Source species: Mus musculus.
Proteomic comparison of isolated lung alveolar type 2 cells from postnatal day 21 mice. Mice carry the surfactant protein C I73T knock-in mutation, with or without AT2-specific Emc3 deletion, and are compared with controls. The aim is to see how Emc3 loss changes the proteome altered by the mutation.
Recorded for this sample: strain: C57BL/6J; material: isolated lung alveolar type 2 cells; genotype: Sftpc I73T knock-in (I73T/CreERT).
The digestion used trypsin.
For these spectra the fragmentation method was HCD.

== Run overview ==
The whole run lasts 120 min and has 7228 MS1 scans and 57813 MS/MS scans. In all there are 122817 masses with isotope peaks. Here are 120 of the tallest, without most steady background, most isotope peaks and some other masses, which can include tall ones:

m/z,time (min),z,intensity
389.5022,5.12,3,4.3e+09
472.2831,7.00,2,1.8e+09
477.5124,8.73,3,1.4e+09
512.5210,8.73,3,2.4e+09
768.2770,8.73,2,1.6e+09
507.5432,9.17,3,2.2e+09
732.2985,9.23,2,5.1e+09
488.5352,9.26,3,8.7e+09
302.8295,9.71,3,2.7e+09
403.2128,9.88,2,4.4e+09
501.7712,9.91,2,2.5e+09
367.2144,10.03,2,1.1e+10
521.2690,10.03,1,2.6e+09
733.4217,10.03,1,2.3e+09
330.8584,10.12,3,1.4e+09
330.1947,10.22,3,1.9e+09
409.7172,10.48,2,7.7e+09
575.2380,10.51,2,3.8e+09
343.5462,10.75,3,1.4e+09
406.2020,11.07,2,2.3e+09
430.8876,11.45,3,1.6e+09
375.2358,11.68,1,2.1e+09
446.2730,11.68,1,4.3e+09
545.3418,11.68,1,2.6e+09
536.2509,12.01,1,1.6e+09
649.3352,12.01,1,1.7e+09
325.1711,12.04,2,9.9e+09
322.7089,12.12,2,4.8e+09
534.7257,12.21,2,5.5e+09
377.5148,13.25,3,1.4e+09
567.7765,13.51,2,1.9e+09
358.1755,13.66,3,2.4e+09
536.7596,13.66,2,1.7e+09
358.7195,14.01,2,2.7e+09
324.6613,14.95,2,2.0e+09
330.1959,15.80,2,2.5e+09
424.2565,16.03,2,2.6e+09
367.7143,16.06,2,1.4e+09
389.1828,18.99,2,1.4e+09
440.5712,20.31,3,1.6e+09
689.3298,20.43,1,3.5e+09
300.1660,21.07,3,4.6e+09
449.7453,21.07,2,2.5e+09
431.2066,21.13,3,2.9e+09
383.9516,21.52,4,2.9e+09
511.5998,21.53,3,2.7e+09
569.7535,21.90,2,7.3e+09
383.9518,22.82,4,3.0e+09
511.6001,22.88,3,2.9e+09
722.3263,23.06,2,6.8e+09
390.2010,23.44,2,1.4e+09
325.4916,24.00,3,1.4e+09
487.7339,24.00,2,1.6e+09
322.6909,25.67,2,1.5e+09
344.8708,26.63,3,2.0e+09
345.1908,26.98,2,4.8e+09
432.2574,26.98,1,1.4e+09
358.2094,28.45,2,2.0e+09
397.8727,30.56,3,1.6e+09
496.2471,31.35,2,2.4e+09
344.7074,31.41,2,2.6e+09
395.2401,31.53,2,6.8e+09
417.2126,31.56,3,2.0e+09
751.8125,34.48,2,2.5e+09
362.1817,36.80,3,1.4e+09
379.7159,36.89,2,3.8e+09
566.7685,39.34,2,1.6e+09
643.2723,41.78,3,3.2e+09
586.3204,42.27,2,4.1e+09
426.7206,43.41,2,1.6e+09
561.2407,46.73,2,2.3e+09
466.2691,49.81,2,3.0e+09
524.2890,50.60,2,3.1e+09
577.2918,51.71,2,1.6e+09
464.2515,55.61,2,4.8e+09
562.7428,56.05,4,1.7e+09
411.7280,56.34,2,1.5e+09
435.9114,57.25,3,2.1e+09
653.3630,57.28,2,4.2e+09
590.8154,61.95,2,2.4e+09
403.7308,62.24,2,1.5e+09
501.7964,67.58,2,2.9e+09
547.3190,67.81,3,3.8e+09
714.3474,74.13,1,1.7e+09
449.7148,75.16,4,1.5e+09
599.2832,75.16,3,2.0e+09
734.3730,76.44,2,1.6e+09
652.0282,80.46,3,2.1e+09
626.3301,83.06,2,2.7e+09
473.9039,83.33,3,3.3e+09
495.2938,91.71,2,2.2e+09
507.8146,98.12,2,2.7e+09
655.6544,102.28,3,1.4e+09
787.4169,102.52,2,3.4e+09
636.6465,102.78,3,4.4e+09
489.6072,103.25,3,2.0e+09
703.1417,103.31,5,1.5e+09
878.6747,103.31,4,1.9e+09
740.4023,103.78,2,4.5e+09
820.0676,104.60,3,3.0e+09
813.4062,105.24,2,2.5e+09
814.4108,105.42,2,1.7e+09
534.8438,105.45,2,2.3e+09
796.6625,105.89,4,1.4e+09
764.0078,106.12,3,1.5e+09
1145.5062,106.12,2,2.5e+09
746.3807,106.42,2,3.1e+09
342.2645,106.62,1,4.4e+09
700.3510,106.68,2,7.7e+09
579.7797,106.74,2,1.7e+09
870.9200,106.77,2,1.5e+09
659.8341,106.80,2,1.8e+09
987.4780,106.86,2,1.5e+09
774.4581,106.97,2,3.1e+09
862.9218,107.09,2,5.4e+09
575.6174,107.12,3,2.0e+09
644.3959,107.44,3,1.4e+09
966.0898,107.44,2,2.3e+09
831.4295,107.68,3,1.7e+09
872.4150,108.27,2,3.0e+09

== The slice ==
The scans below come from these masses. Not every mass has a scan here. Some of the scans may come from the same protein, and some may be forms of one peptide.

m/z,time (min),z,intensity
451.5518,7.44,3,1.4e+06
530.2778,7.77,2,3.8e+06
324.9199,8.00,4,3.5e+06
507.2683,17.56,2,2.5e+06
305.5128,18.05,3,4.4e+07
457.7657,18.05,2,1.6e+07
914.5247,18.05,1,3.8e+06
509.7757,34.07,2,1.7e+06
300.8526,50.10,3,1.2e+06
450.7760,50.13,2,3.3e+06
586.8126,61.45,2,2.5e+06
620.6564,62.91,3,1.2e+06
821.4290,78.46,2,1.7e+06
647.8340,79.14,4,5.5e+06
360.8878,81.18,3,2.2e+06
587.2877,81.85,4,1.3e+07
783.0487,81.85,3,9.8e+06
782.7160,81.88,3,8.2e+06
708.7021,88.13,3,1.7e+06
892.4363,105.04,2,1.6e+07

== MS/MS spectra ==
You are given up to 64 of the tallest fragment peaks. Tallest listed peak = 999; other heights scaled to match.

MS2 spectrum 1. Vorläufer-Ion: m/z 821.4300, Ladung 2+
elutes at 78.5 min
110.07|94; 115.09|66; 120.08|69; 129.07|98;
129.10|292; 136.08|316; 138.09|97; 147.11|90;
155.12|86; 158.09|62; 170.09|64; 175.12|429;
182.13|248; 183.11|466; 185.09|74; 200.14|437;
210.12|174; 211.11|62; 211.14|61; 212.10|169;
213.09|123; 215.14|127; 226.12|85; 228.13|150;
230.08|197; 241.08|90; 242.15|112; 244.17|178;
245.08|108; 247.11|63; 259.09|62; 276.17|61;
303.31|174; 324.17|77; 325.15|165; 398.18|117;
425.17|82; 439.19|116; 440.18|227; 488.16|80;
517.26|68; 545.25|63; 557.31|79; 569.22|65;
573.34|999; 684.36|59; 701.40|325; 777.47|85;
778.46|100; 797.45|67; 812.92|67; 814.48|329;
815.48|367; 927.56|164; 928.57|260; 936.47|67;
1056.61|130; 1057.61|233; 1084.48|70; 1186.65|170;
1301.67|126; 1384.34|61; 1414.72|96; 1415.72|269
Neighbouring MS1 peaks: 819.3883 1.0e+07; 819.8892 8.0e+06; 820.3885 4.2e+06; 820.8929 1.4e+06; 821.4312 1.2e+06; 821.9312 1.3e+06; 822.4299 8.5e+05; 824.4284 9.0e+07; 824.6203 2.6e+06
Marked peaks: y1-NH3 (158.09) | y1 (175.12) | internal PS (185.09) | a2 (200.14) | b2-H2O (210.12) | b2-NH3 (211.11) | internal LT (215.14) | internal QP (226.12) | b2 (228.13) | internal ND (230.08) | internal EE-H2O (241.08) | internal LQ (242.15) | internal DE (245.08) | internal EE (259.09) | y2 (276.17) | b3-H2O (324.17) | b3-NH3 (325.15) | b4-H2O (439.19) | b4-NH3 (440.18) | internal NDEE (488.16) | b5-NH3 (569.22) | y5 (573.34) | y6-NH3 (684.36) | y6 (701.40) | y7-NH3 (797.45) | y7 (814.48) | y8 (927.56) | y9 (1056.61) | y12 (1414.72)
First choice: QVNDEELLQPSLTR
Posterior probability: 99%
From: Syntaxin-17 (Stx17, Q9D0I4)

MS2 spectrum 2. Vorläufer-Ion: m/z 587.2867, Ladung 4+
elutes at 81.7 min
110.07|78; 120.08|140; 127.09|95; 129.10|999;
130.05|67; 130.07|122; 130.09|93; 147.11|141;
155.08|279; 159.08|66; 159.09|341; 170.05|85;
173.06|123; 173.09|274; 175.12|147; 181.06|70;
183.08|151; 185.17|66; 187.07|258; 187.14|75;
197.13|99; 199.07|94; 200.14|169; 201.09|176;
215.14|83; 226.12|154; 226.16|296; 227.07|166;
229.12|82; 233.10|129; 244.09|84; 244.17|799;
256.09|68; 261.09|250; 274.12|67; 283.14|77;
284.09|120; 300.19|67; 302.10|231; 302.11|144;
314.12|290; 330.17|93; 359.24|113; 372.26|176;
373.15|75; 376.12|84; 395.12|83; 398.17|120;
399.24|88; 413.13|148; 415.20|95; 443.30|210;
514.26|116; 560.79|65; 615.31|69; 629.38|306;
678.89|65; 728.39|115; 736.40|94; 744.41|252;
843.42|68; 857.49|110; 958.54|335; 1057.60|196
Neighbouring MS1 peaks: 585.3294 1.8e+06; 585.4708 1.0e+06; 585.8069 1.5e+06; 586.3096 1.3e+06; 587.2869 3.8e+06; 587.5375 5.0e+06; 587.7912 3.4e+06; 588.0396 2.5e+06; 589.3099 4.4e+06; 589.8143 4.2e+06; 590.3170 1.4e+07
Marked peaks: y1-H2O (129.10) | y1-NH3 (130.09) | y1 (147.11) | Imm-W (159.09) | a2 (173.09) | b2-H2O (183.08) | b2 (201.09) | y2-H2O (226.16) | y2 (244.17) | internal EDG-H2O (284.09) | internal EDG (302.10) | b3-H2O (314.12) | internal TLD (330.17) | y3 (372.26) | internal DWA (373.15) | internal MED (376.12) | internal GNKV (399.24) | internal LDW (415.20) | y4 (443.30) | y5 (629.38) | y12++ (678.89) | y13++ (736.40) | y6 (744.41) | y7 (857.49) | y8 (958.54) | y9 (1057.60)
First choice: EAMEDGEIDGNKVTLDWAKPK
Posterior probability: 99%
From: Nucleolin (Ncl, P09405)

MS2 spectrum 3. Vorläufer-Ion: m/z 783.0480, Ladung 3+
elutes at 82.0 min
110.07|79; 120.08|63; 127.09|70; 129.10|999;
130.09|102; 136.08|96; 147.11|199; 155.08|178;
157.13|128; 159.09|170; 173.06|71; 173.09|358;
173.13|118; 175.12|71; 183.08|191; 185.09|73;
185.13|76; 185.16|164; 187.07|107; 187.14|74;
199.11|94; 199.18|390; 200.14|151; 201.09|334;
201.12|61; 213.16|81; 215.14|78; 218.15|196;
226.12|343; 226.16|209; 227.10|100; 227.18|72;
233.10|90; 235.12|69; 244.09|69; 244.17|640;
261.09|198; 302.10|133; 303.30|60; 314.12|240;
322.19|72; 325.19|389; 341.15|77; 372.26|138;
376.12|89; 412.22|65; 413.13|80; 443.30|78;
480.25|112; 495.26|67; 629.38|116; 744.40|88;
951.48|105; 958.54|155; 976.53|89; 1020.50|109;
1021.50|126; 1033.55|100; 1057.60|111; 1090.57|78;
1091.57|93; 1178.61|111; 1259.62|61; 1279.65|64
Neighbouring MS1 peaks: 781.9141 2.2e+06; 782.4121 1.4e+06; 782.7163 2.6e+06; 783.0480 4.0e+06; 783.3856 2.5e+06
Marked peaks: y1-H2O (129.10) | y1-NH3 (130.09) | y1 (147.11) | Imm-W (159.09) | a2 (173.09) | b2-H2O (183.08) | b2 (201.09) | y2-H2O (226.16) | y2 (244.17) | internal EDG (302.10) | b3-H2O (314.12) | y3 (372.26) | internal MED (376.12) | y4 (443.30) | y5 (629.38) | y6 (744.40) | y8 (958.54) | y9 (1057.60)
First choice: EAMEDGEIDGNKVTLDWAKPK at M+1
Posterior probability: 60%
Other contenders: EAMEDGEIDGN[Deamidated]KVTLDWAKPK 25%; anything else 15%
From: Nucleolin (Ncl, P09405)

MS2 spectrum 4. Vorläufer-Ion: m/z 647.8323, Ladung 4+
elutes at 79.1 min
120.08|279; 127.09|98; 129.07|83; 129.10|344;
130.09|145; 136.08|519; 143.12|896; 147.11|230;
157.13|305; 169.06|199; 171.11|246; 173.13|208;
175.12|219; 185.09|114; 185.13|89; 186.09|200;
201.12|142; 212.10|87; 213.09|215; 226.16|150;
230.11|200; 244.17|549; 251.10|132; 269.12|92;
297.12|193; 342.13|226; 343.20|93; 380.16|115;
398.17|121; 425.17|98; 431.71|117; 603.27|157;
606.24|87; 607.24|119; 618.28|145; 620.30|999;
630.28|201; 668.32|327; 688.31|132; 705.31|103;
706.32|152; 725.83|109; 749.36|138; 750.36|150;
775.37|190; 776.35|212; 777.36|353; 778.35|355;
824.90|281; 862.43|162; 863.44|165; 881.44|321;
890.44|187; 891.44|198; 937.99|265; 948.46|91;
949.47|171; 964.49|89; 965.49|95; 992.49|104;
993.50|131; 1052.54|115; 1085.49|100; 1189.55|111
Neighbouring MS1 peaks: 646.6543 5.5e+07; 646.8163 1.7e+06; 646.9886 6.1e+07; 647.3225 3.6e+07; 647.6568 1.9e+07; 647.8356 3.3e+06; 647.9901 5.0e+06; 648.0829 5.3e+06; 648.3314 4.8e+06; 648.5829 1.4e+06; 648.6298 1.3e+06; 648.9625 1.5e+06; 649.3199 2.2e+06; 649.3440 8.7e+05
Marked peaks: a2 (143.12) | b2 (171.11) | y1 (175.12) | internal TQL (343.20) | y6++ (431.71) | y10++ (668.32) | y11++ (725.83) | y12++ (775.37) | y13++ (824.90) | precursor+++ (863.44) | y14++ (881.44) | y15++ (937.99) | y16-NH3++ (993.50) | y17++ (1052.54)
First choice: AVEGQTQLLVVDKETDEELC[Carbamidomethyl]RR
Posterior probability: 90%
From: Na(+)/H(+) exchange regulatory cofactor NHE-RF2 (Nherf2, Q9JHL1)

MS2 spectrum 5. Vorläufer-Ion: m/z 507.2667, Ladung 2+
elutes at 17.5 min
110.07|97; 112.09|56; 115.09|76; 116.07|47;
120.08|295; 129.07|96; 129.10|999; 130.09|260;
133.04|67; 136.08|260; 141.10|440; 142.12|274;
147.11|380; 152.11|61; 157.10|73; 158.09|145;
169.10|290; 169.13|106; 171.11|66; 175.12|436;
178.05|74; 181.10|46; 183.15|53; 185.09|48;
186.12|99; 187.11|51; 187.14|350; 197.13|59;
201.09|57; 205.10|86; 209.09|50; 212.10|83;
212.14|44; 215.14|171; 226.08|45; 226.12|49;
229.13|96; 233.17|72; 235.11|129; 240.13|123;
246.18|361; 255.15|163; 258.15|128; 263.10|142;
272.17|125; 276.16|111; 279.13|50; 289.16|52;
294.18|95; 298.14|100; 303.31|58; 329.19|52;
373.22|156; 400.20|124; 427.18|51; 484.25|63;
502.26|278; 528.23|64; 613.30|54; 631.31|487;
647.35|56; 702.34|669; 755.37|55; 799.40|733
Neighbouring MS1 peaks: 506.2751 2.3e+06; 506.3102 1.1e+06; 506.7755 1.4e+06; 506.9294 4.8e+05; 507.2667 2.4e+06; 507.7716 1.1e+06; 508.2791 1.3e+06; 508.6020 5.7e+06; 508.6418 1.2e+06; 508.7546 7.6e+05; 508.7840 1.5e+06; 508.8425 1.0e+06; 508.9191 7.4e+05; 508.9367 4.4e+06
Marked peaks: Imm-R-NH3 (112.09) | y1-NH3 (158.09) | y1 (175.12) | a2 (187.14) | b2-H2O (197.13) | b2 (215.14) | y2-NH3 (255.15) | y2 (272.17) | b3-H2O (294.18) | internal PAE (298.14) | y3 (373.22) | y7++ (400.20) | internal PAEE (427.18) | y4-H2O (484.25) | y4 (502.26) | internal PAEET (528.23) | y5-H2O (613.30) | y5 (631.31) | y6 (702.34) | y7 (799.40)
First choice: ITPAEETPR
Posterior probability: 99%
From: Cholesin (Chlsn, Q9CXL3)

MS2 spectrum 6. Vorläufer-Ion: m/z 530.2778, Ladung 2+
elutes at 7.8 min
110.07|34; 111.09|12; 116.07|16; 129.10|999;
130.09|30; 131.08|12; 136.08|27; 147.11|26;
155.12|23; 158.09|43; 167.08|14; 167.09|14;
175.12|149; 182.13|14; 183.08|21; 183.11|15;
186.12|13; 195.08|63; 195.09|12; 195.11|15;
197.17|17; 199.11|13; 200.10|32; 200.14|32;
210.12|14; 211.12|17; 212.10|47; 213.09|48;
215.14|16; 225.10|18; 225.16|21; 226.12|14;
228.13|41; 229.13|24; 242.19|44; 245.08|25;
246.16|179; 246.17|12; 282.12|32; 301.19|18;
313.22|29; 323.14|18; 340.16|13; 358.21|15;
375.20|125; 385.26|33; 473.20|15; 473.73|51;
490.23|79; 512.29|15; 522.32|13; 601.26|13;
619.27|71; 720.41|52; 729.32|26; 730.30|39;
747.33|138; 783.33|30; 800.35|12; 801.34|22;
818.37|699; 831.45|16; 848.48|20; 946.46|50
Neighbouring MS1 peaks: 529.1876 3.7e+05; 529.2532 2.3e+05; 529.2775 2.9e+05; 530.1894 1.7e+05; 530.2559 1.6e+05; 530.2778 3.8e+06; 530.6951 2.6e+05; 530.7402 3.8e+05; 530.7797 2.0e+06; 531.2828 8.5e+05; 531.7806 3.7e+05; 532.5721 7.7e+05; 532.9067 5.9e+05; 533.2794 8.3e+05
Marked peaks: y1-NH3 (158.09) | y1 (175.12) | internal AQ (200.10) | internal KA (200.14) | b2-NH3 (225.16) | y2-NH3 (229.13) | b2 (242.19) | internal ED (245.08) | y2 (246.16) | b3 (313.22) | y3 (375.20) | y4-NH3 (473.20) | y8++ (473.73) | y4 (490.23) | y5-H2O (601.26) | y5 (619.27) | y6-H2O (729.32) | y6-NH3 (730.30) | y6 (747.33) | y7-H2O (800.35) | y7-NH3 (801.34) | y7 (818.37) | y8 (946.46)
First choice: IKAQEDEAR
Posterior probability: 99%
From: Na(+)/H(+) exchange regulatory cofactor NHE-RF2 (Nherf2, Q9JHL1)

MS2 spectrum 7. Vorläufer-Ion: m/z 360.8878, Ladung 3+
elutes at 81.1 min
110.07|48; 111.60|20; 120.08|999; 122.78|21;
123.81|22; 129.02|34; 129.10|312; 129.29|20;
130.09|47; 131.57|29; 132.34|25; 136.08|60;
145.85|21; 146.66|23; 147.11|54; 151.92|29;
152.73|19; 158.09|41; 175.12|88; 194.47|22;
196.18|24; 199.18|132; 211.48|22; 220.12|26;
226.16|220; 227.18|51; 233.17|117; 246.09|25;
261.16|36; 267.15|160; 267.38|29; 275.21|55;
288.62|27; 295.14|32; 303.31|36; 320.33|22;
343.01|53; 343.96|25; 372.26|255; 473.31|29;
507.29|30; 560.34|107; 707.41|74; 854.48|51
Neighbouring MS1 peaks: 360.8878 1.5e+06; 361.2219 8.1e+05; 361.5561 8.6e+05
Marked peaks: Imm-F (120.08) | y1-H2O (129.10) | y1-NH3 (130.09) | y1 (147.11) | a2 (199.18) | internal PK (226.16) | b2 (227.18) | internal LF-CO (233.17) | internal LF (261.16) | internal FF-CO (267.15) | y2 (275.21) | internal FF (295.14) | y3 (372.26) | y4 (473.31) | y5 (560.34) | y6 (707.41) | y7 (854.48)
First choice: ILFFSTPKK
Posterior probability: 99%
From: 26S proteasome non-ATPase regulatory subunit 8 (Psmd8, Q9CX56)

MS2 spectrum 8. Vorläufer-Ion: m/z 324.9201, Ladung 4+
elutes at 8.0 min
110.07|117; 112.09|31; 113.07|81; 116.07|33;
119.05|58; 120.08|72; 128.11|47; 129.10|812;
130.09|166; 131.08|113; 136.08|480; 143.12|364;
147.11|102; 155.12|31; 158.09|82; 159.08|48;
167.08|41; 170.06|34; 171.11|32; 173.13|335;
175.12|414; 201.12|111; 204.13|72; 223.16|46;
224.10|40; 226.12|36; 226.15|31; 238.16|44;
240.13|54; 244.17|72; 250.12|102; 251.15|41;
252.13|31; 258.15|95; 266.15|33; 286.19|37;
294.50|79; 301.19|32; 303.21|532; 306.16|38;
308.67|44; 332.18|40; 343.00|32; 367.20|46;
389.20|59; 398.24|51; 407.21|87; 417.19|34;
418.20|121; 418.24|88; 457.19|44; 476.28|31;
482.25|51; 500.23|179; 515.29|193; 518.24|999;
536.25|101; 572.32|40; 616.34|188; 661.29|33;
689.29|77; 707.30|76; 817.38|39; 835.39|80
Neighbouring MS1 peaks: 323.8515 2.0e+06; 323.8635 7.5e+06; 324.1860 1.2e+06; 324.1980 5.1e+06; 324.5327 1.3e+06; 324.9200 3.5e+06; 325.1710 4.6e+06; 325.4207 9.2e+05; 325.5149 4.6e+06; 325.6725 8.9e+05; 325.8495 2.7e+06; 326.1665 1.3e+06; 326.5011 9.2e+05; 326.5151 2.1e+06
Marked peaks: Imm-R-NH3 (112.09) | y1-H2O (129.10) | y1-NH3 (130.09) | Imm-Y (136.08) | a2 (143.12) | y1 (147.11) | b2 (171.11) | y2 (204.13) | y6++ (332.18) | y8++ (418.20) | y9++ (482.25) | y8-H2O (817.38) | y8 (835.39)
First choice: GIYKGDRESSGK
Posterior probability: 99%
From: Transmembrane emp24 domain-containing protein 2 (Tmed2, Q9R0Q3)

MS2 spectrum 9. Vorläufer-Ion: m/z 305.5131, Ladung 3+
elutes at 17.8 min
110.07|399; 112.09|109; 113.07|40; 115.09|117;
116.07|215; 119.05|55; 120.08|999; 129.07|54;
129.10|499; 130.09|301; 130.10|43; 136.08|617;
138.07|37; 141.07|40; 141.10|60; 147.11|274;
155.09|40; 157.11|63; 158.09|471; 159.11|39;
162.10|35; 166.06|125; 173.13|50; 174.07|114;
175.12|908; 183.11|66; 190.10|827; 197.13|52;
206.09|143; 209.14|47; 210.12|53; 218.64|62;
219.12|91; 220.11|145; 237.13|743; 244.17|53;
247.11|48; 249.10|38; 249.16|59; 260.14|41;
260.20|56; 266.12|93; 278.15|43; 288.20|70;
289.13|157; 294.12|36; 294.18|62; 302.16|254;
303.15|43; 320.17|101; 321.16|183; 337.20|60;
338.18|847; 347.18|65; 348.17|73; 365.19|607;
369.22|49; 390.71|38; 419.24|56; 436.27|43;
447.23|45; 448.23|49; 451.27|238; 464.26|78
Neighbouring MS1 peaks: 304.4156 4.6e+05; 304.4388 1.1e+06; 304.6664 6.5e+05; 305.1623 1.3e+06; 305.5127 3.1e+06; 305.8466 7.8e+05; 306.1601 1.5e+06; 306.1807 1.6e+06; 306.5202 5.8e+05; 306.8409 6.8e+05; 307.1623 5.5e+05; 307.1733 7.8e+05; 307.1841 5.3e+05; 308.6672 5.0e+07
Marked peaks: Imm-H (110.07) | Imm-R-NH3 (112.09) | Imm-Y (136.08) | y1-H2O (157.11) | y1-NH3 (158.09) | y1 (175.12) | a2 (209.14) | b2-H2O (219.12) | b2 (237.13) | internal HQ (266.12) | y2-H2O (320.17) | y2-NH3 (321.16) | a3 (337.20) | y2 (338.18) | b3-H2O (347.18) | b3-NH3 (348.17) | b3 (365.19) | a4 (436.27) | b4-NH3 (447.23) | y3 (451.27) | b4 (464.26)
First choice: VHQVLYR
Posterior probability: 98%
From: Thiosulfate sulfurtransferase (Tst, P52196)

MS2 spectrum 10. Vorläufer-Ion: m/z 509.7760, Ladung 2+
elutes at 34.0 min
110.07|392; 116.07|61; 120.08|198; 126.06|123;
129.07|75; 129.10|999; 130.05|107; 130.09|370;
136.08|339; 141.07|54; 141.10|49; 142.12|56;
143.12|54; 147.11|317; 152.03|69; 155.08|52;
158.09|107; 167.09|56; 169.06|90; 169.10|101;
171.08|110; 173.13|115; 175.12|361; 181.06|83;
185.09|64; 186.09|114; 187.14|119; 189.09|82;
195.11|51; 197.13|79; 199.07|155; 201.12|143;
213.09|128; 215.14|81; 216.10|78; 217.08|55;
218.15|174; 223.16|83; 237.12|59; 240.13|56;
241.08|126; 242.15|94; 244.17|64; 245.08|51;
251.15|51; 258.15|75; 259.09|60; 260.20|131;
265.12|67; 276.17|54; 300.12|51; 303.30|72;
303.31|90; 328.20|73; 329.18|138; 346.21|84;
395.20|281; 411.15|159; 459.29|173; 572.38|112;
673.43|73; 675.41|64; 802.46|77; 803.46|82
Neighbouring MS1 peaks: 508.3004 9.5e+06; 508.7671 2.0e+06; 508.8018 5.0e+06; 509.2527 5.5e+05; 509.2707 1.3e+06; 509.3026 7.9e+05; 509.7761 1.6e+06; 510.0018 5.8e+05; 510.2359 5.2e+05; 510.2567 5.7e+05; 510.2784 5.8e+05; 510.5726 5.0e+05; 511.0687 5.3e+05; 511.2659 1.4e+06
Marked peaks: y1-H2O (129.10) | y1-NH3 (130.09) | y1 (147.11) | a2 (189.09) | b2-H2O (199.07) | y2-NH3 (201.12) | b2 (217.08) | y2 (218.15) | y3-H2O (328.20) | y3-NH3 (329.18) | y3 (346.21) | y4 (459.29) | y5 (572.38) | y6 (673.43) | y7 (802.46)
First choice: ESETLLQAK
Posterior probability: 99%
From: Centriolin (Cntrl, A2AL36)

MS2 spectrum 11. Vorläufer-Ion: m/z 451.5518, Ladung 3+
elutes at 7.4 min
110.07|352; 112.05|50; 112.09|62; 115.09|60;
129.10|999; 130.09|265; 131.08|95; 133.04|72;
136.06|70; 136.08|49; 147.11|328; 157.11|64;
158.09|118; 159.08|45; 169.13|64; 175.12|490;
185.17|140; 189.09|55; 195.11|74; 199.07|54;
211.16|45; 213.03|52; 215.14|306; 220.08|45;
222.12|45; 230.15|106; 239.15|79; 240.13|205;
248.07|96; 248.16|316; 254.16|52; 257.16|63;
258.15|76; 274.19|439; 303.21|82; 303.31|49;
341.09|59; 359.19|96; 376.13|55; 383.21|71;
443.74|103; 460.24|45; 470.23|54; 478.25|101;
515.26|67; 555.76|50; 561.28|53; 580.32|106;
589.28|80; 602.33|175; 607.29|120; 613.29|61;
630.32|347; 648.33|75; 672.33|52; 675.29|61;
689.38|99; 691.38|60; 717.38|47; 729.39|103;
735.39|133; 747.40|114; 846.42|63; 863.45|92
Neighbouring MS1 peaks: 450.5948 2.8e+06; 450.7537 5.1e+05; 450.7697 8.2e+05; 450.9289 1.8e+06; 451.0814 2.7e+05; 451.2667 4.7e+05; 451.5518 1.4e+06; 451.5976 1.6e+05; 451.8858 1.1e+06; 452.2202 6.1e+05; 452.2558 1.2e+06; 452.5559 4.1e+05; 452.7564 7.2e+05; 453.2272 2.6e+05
Marked peaks: y1-H2O (129.10) | y1-NH3 (130.09) | Imm-C(cam) (133.04) | y1 (147.11) | a2 (215.14) | y2-H2O (230.15) | y2 (248.16) | y3-H2O (359.19) | internal SC[Carbamidomethyl]Q (376.13) | y4-H2O (460.24) | y4 (478.25) | y9++ (555.76) | y5-H2O (589.28) | y5 (607.29) | y6-H2O (717.38) | y6 (735.39) | y7-NH3 (846.42) | y7 (863.45)
First choice: LESC[Carbamidomethyl]QKETETK
Posterior probability: 99%
From: Centriolin (Cntrl, A2AL36)

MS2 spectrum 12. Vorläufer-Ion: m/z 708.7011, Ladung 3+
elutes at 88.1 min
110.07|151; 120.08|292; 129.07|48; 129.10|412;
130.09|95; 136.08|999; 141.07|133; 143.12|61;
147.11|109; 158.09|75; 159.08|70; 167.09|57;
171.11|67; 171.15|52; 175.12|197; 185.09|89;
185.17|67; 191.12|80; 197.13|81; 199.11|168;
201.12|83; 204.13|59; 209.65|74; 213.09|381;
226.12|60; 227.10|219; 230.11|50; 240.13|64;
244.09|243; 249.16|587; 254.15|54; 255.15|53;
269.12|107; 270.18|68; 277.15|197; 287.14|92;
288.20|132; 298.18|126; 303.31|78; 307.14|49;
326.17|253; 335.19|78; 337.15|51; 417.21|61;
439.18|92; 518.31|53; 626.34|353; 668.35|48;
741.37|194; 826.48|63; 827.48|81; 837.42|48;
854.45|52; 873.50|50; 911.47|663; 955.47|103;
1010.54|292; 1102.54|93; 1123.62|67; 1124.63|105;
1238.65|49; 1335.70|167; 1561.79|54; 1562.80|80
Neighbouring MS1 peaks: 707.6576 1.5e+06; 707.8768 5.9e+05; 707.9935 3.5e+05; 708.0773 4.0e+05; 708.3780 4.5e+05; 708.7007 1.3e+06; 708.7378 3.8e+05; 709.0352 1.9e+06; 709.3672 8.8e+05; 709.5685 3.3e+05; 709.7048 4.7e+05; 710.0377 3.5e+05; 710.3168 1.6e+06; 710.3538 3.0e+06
Marked peaks: Imm-H (110.07) | Imm-Y (136.08) | internal GT-H2O (141.07) | internal LG-CO (143.12) | y1-NH3 (158.09) | internal GT (159.08) | internal LG (171.11) | y1 (175.12) | internal PD-CO (185.09) | internal PE-CO (199.11) | internal PD (213.09) | internal QP (226.12) | internal PE (227.10) | internal TQ (230.11) | a2 (249.16) | internal GTQ-H2O (269.12) | internal IVG (270.18) | b2 (277.15) | internal GTQ (287.14) | y2 (288.20) | internal PDI (326.17) | b4-H2O (417.21) | internal PEPD (439.18) | y5 (626.34) | y12++ (668.35) | y6 (741.37) | y7-NH3 (837.42) | y7 (854.45) | y8 (911.47) | y9 (1010.54) | y10 (1123.62) | y11 (1238.65) | y12 (1335.70) | y14 (1561.79) | y14 isotope (1562.80)
First choice: YLGTQPEPDIVGLDSGH[Carbamidomethyl]IR
Posterior probability: 70%
Other contenders: anything else 30%
From: Thiosulfate sulfurtransferase (Tst, P52196), if the peptide is right

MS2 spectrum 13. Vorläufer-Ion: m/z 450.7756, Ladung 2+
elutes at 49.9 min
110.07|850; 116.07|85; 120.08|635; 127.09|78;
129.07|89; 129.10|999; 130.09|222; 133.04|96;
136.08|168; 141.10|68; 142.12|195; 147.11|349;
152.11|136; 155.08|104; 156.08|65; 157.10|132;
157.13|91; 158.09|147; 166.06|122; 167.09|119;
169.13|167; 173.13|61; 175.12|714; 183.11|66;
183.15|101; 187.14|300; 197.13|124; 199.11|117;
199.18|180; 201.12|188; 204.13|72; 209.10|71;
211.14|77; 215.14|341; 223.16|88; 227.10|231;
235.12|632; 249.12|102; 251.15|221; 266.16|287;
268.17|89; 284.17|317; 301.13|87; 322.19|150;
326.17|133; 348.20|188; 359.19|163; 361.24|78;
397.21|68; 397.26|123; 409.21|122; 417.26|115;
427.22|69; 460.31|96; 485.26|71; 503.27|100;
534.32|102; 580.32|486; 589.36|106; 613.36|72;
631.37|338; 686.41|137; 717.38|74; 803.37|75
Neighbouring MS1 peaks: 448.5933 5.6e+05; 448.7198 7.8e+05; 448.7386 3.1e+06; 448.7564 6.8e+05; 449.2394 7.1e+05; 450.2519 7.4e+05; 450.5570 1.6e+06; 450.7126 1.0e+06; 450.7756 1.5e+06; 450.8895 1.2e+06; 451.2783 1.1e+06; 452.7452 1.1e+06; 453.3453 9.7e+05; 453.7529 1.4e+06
Marked peaks: y1-H2O (129.10) | y1-NH3 (130.09) | y1 (147.11) | a2 (187.14) | b2-H2O (197.13) | b2 (215.14) | y3 (361.24) | y4 (460.31) | y5 (589.36) | y6 (686.41)
First choice: LTPEVTLK
Posterior probability: 90%
From: Coiled-coil domain-containing protein 17 (Ccdc17, Q8CE13)

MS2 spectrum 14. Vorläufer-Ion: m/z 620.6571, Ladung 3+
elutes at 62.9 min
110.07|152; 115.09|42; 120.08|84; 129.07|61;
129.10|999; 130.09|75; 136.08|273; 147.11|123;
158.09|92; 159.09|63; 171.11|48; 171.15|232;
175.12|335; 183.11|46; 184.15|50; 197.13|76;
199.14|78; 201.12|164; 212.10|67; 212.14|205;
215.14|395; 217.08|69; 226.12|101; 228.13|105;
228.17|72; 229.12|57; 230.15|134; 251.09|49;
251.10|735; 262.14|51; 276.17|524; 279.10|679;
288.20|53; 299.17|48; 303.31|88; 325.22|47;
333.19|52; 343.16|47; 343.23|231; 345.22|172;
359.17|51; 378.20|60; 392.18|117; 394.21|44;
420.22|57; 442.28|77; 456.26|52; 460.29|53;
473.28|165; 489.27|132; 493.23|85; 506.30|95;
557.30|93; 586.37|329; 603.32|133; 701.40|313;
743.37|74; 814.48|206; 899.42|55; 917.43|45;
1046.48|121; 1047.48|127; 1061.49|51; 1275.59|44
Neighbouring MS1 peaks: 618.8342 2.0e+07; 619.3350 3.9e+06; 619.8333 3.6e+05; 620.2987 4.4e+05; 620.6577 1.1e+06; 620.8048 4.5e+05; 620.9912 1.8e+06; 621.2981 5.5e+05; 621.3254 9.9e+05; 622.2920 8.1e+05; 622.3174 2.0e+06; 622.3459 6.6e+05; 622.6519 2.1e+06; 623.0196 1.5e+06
Marked peaks: y1-NH3 (158.09) | a2 (171.15) | y1 (175.12) | b2 (199.14) | y2 (288.20) | internal LQG (299.17) | y3 (345.22) | internal SRN[Deamidated] (359.17) | b4 (442.28) | y4-NH3 (456.26) | y4 (473.28) | b5 (557.30) | y5 (586.37) | y6 (701.40) | b7 (743.37) | y7 (814.48) | b9-H2O (899.42) | b9 (917.43) | b10 (1046.48) | b10 isotope (1047.48)
First choice: VVSRN[Deamidated]GESSELDLQGIR
Posterior probability: 98%
From: Protein canopy homolog 2 (Cnpy2, Q9QXT0)

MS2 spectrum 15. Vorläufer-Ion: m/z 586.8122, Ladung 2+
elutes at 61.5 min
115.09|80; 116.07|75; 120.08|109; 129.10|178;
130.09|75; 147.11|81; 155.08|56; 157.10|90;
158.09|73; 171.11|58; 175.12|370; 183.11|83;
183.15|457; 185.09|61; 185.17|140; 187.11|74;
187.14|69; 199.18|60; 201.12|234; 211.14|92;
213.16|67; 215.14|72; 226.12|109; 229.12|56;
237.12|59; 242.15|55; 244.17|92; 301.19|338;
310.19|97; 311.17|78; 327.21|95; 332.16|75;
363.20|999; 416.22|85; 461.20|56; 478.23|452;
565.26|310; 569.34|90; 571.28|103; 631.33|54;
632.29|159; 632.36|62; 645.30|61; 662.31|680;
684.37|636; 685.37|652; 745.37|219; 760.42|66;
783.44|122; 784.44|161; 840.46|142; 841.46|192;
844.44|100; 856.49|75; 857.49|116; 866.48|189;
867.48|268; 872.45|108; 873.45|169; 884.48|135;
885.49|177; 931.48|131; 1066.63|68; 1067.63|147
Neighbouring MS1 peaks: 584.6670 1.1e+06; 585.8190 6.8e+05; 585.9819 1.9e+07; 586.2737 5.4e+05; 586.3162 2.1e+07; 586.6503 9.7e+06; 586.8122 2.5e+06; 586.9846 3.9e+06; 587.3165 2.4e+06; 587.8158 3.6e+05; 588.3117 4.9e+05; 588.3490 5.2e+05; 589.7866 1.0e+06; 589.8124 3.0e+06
Marked peaks: y1-H2O (129.10) | y1-NH3 (130.09) | y1 (147.11) | b3 (242.15) | y2 (244.17) | y3 (301.19) | b4-H2O (311.17) | y4 (416.22) | y6 (632.29) | y7 (745.37) | y8 (844.44) | y9 (931.48)
First choice: GALSVISEDGPK
Posterior probability: 90%
From: FHF complex subunit HOOK interacting protein 2A (Fhip2a, Q8CDM8)
Probable second peptide in the scan: IGRIEDVTPIPSDSTR/3 at m/z 585.98, with b2 (171.11) | y1 (175.12) | b3 (327.21) | y3 (363.20) | y4 (478.23) | y5 (565.26) | b5 (569.34) | y6 (662.31) | b6 (684.37) | b7 (783.44) | y8 (872.45) | b8 (884.48)

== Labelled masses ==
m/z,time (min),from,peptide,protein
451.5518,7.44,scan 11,LESC[Carbamidomethyl]QKETETK,Cntrl
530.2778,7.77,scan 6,IKAQEDEAR,Nherf2
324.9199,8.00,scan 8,GIYKGDRESSGK,Tmed2
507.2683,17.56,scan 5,ITPAEETPR,Chlsn
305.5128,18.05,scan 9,VHQVLYR,Tst
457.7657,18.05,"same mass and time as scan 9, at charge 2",VHQVLYR,Tst
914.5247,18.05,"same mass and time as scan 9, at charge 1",VHQVLYR,Tst
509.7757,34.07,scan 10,ESETLLQAK,Cntrl
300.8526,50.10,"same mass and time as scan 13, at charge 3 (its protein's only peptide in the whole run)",LTPEVTLK,Ccdc17 (rests on one peptide)
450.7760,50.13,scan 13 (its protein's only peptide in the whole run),LTPEVTLK,Ccdc17 (rests on one peptide)
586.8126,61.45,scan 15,GALSVISEDGPK,Fhip2a
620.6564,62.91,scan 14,VVSRN[Deamidated]GESSELDLQGIR,Cnpy2
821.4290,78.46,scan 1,QVNDEELLQPSLTR,Stx17
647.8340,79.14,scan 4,AVEGQTQLLVVDKETDEELC[Carbamidomethyl]RR,Nherf2
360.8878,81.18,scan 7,ILFFSTPKK,Psmd8
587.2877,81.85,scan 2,EAMEDGEIDGNKVTLDWAKPK,Ncl
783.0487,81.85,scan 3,EAMEDGEIDGNKVTLDWAKPK at M+1 (uncertain),Ncl
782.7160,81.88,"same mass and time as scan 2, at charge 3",EAMEDGEIDGNKVTLDWAKPK,Ncl
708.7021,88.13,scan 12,YLGTQPEPDIVGLDSGH[Carbamidomethyl]IR (uncertain),"Tst, if the peptide is right"
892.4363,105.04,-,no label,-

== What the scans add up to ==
- Scans 4 and 6: 2 peptides of Na(+)/H(+) exchange regulatory cofactor NHE-RF2 (Nherf2, Q9JHL1). These scans cover residues 78-99 and 216-224 of its 337 residues.
- Scans 10 and 11: 2 peptides of Centriolin (Cntrl, A2AL36). These scans cover residues 1573-1581 and 1918-1928 of its 2334 residues.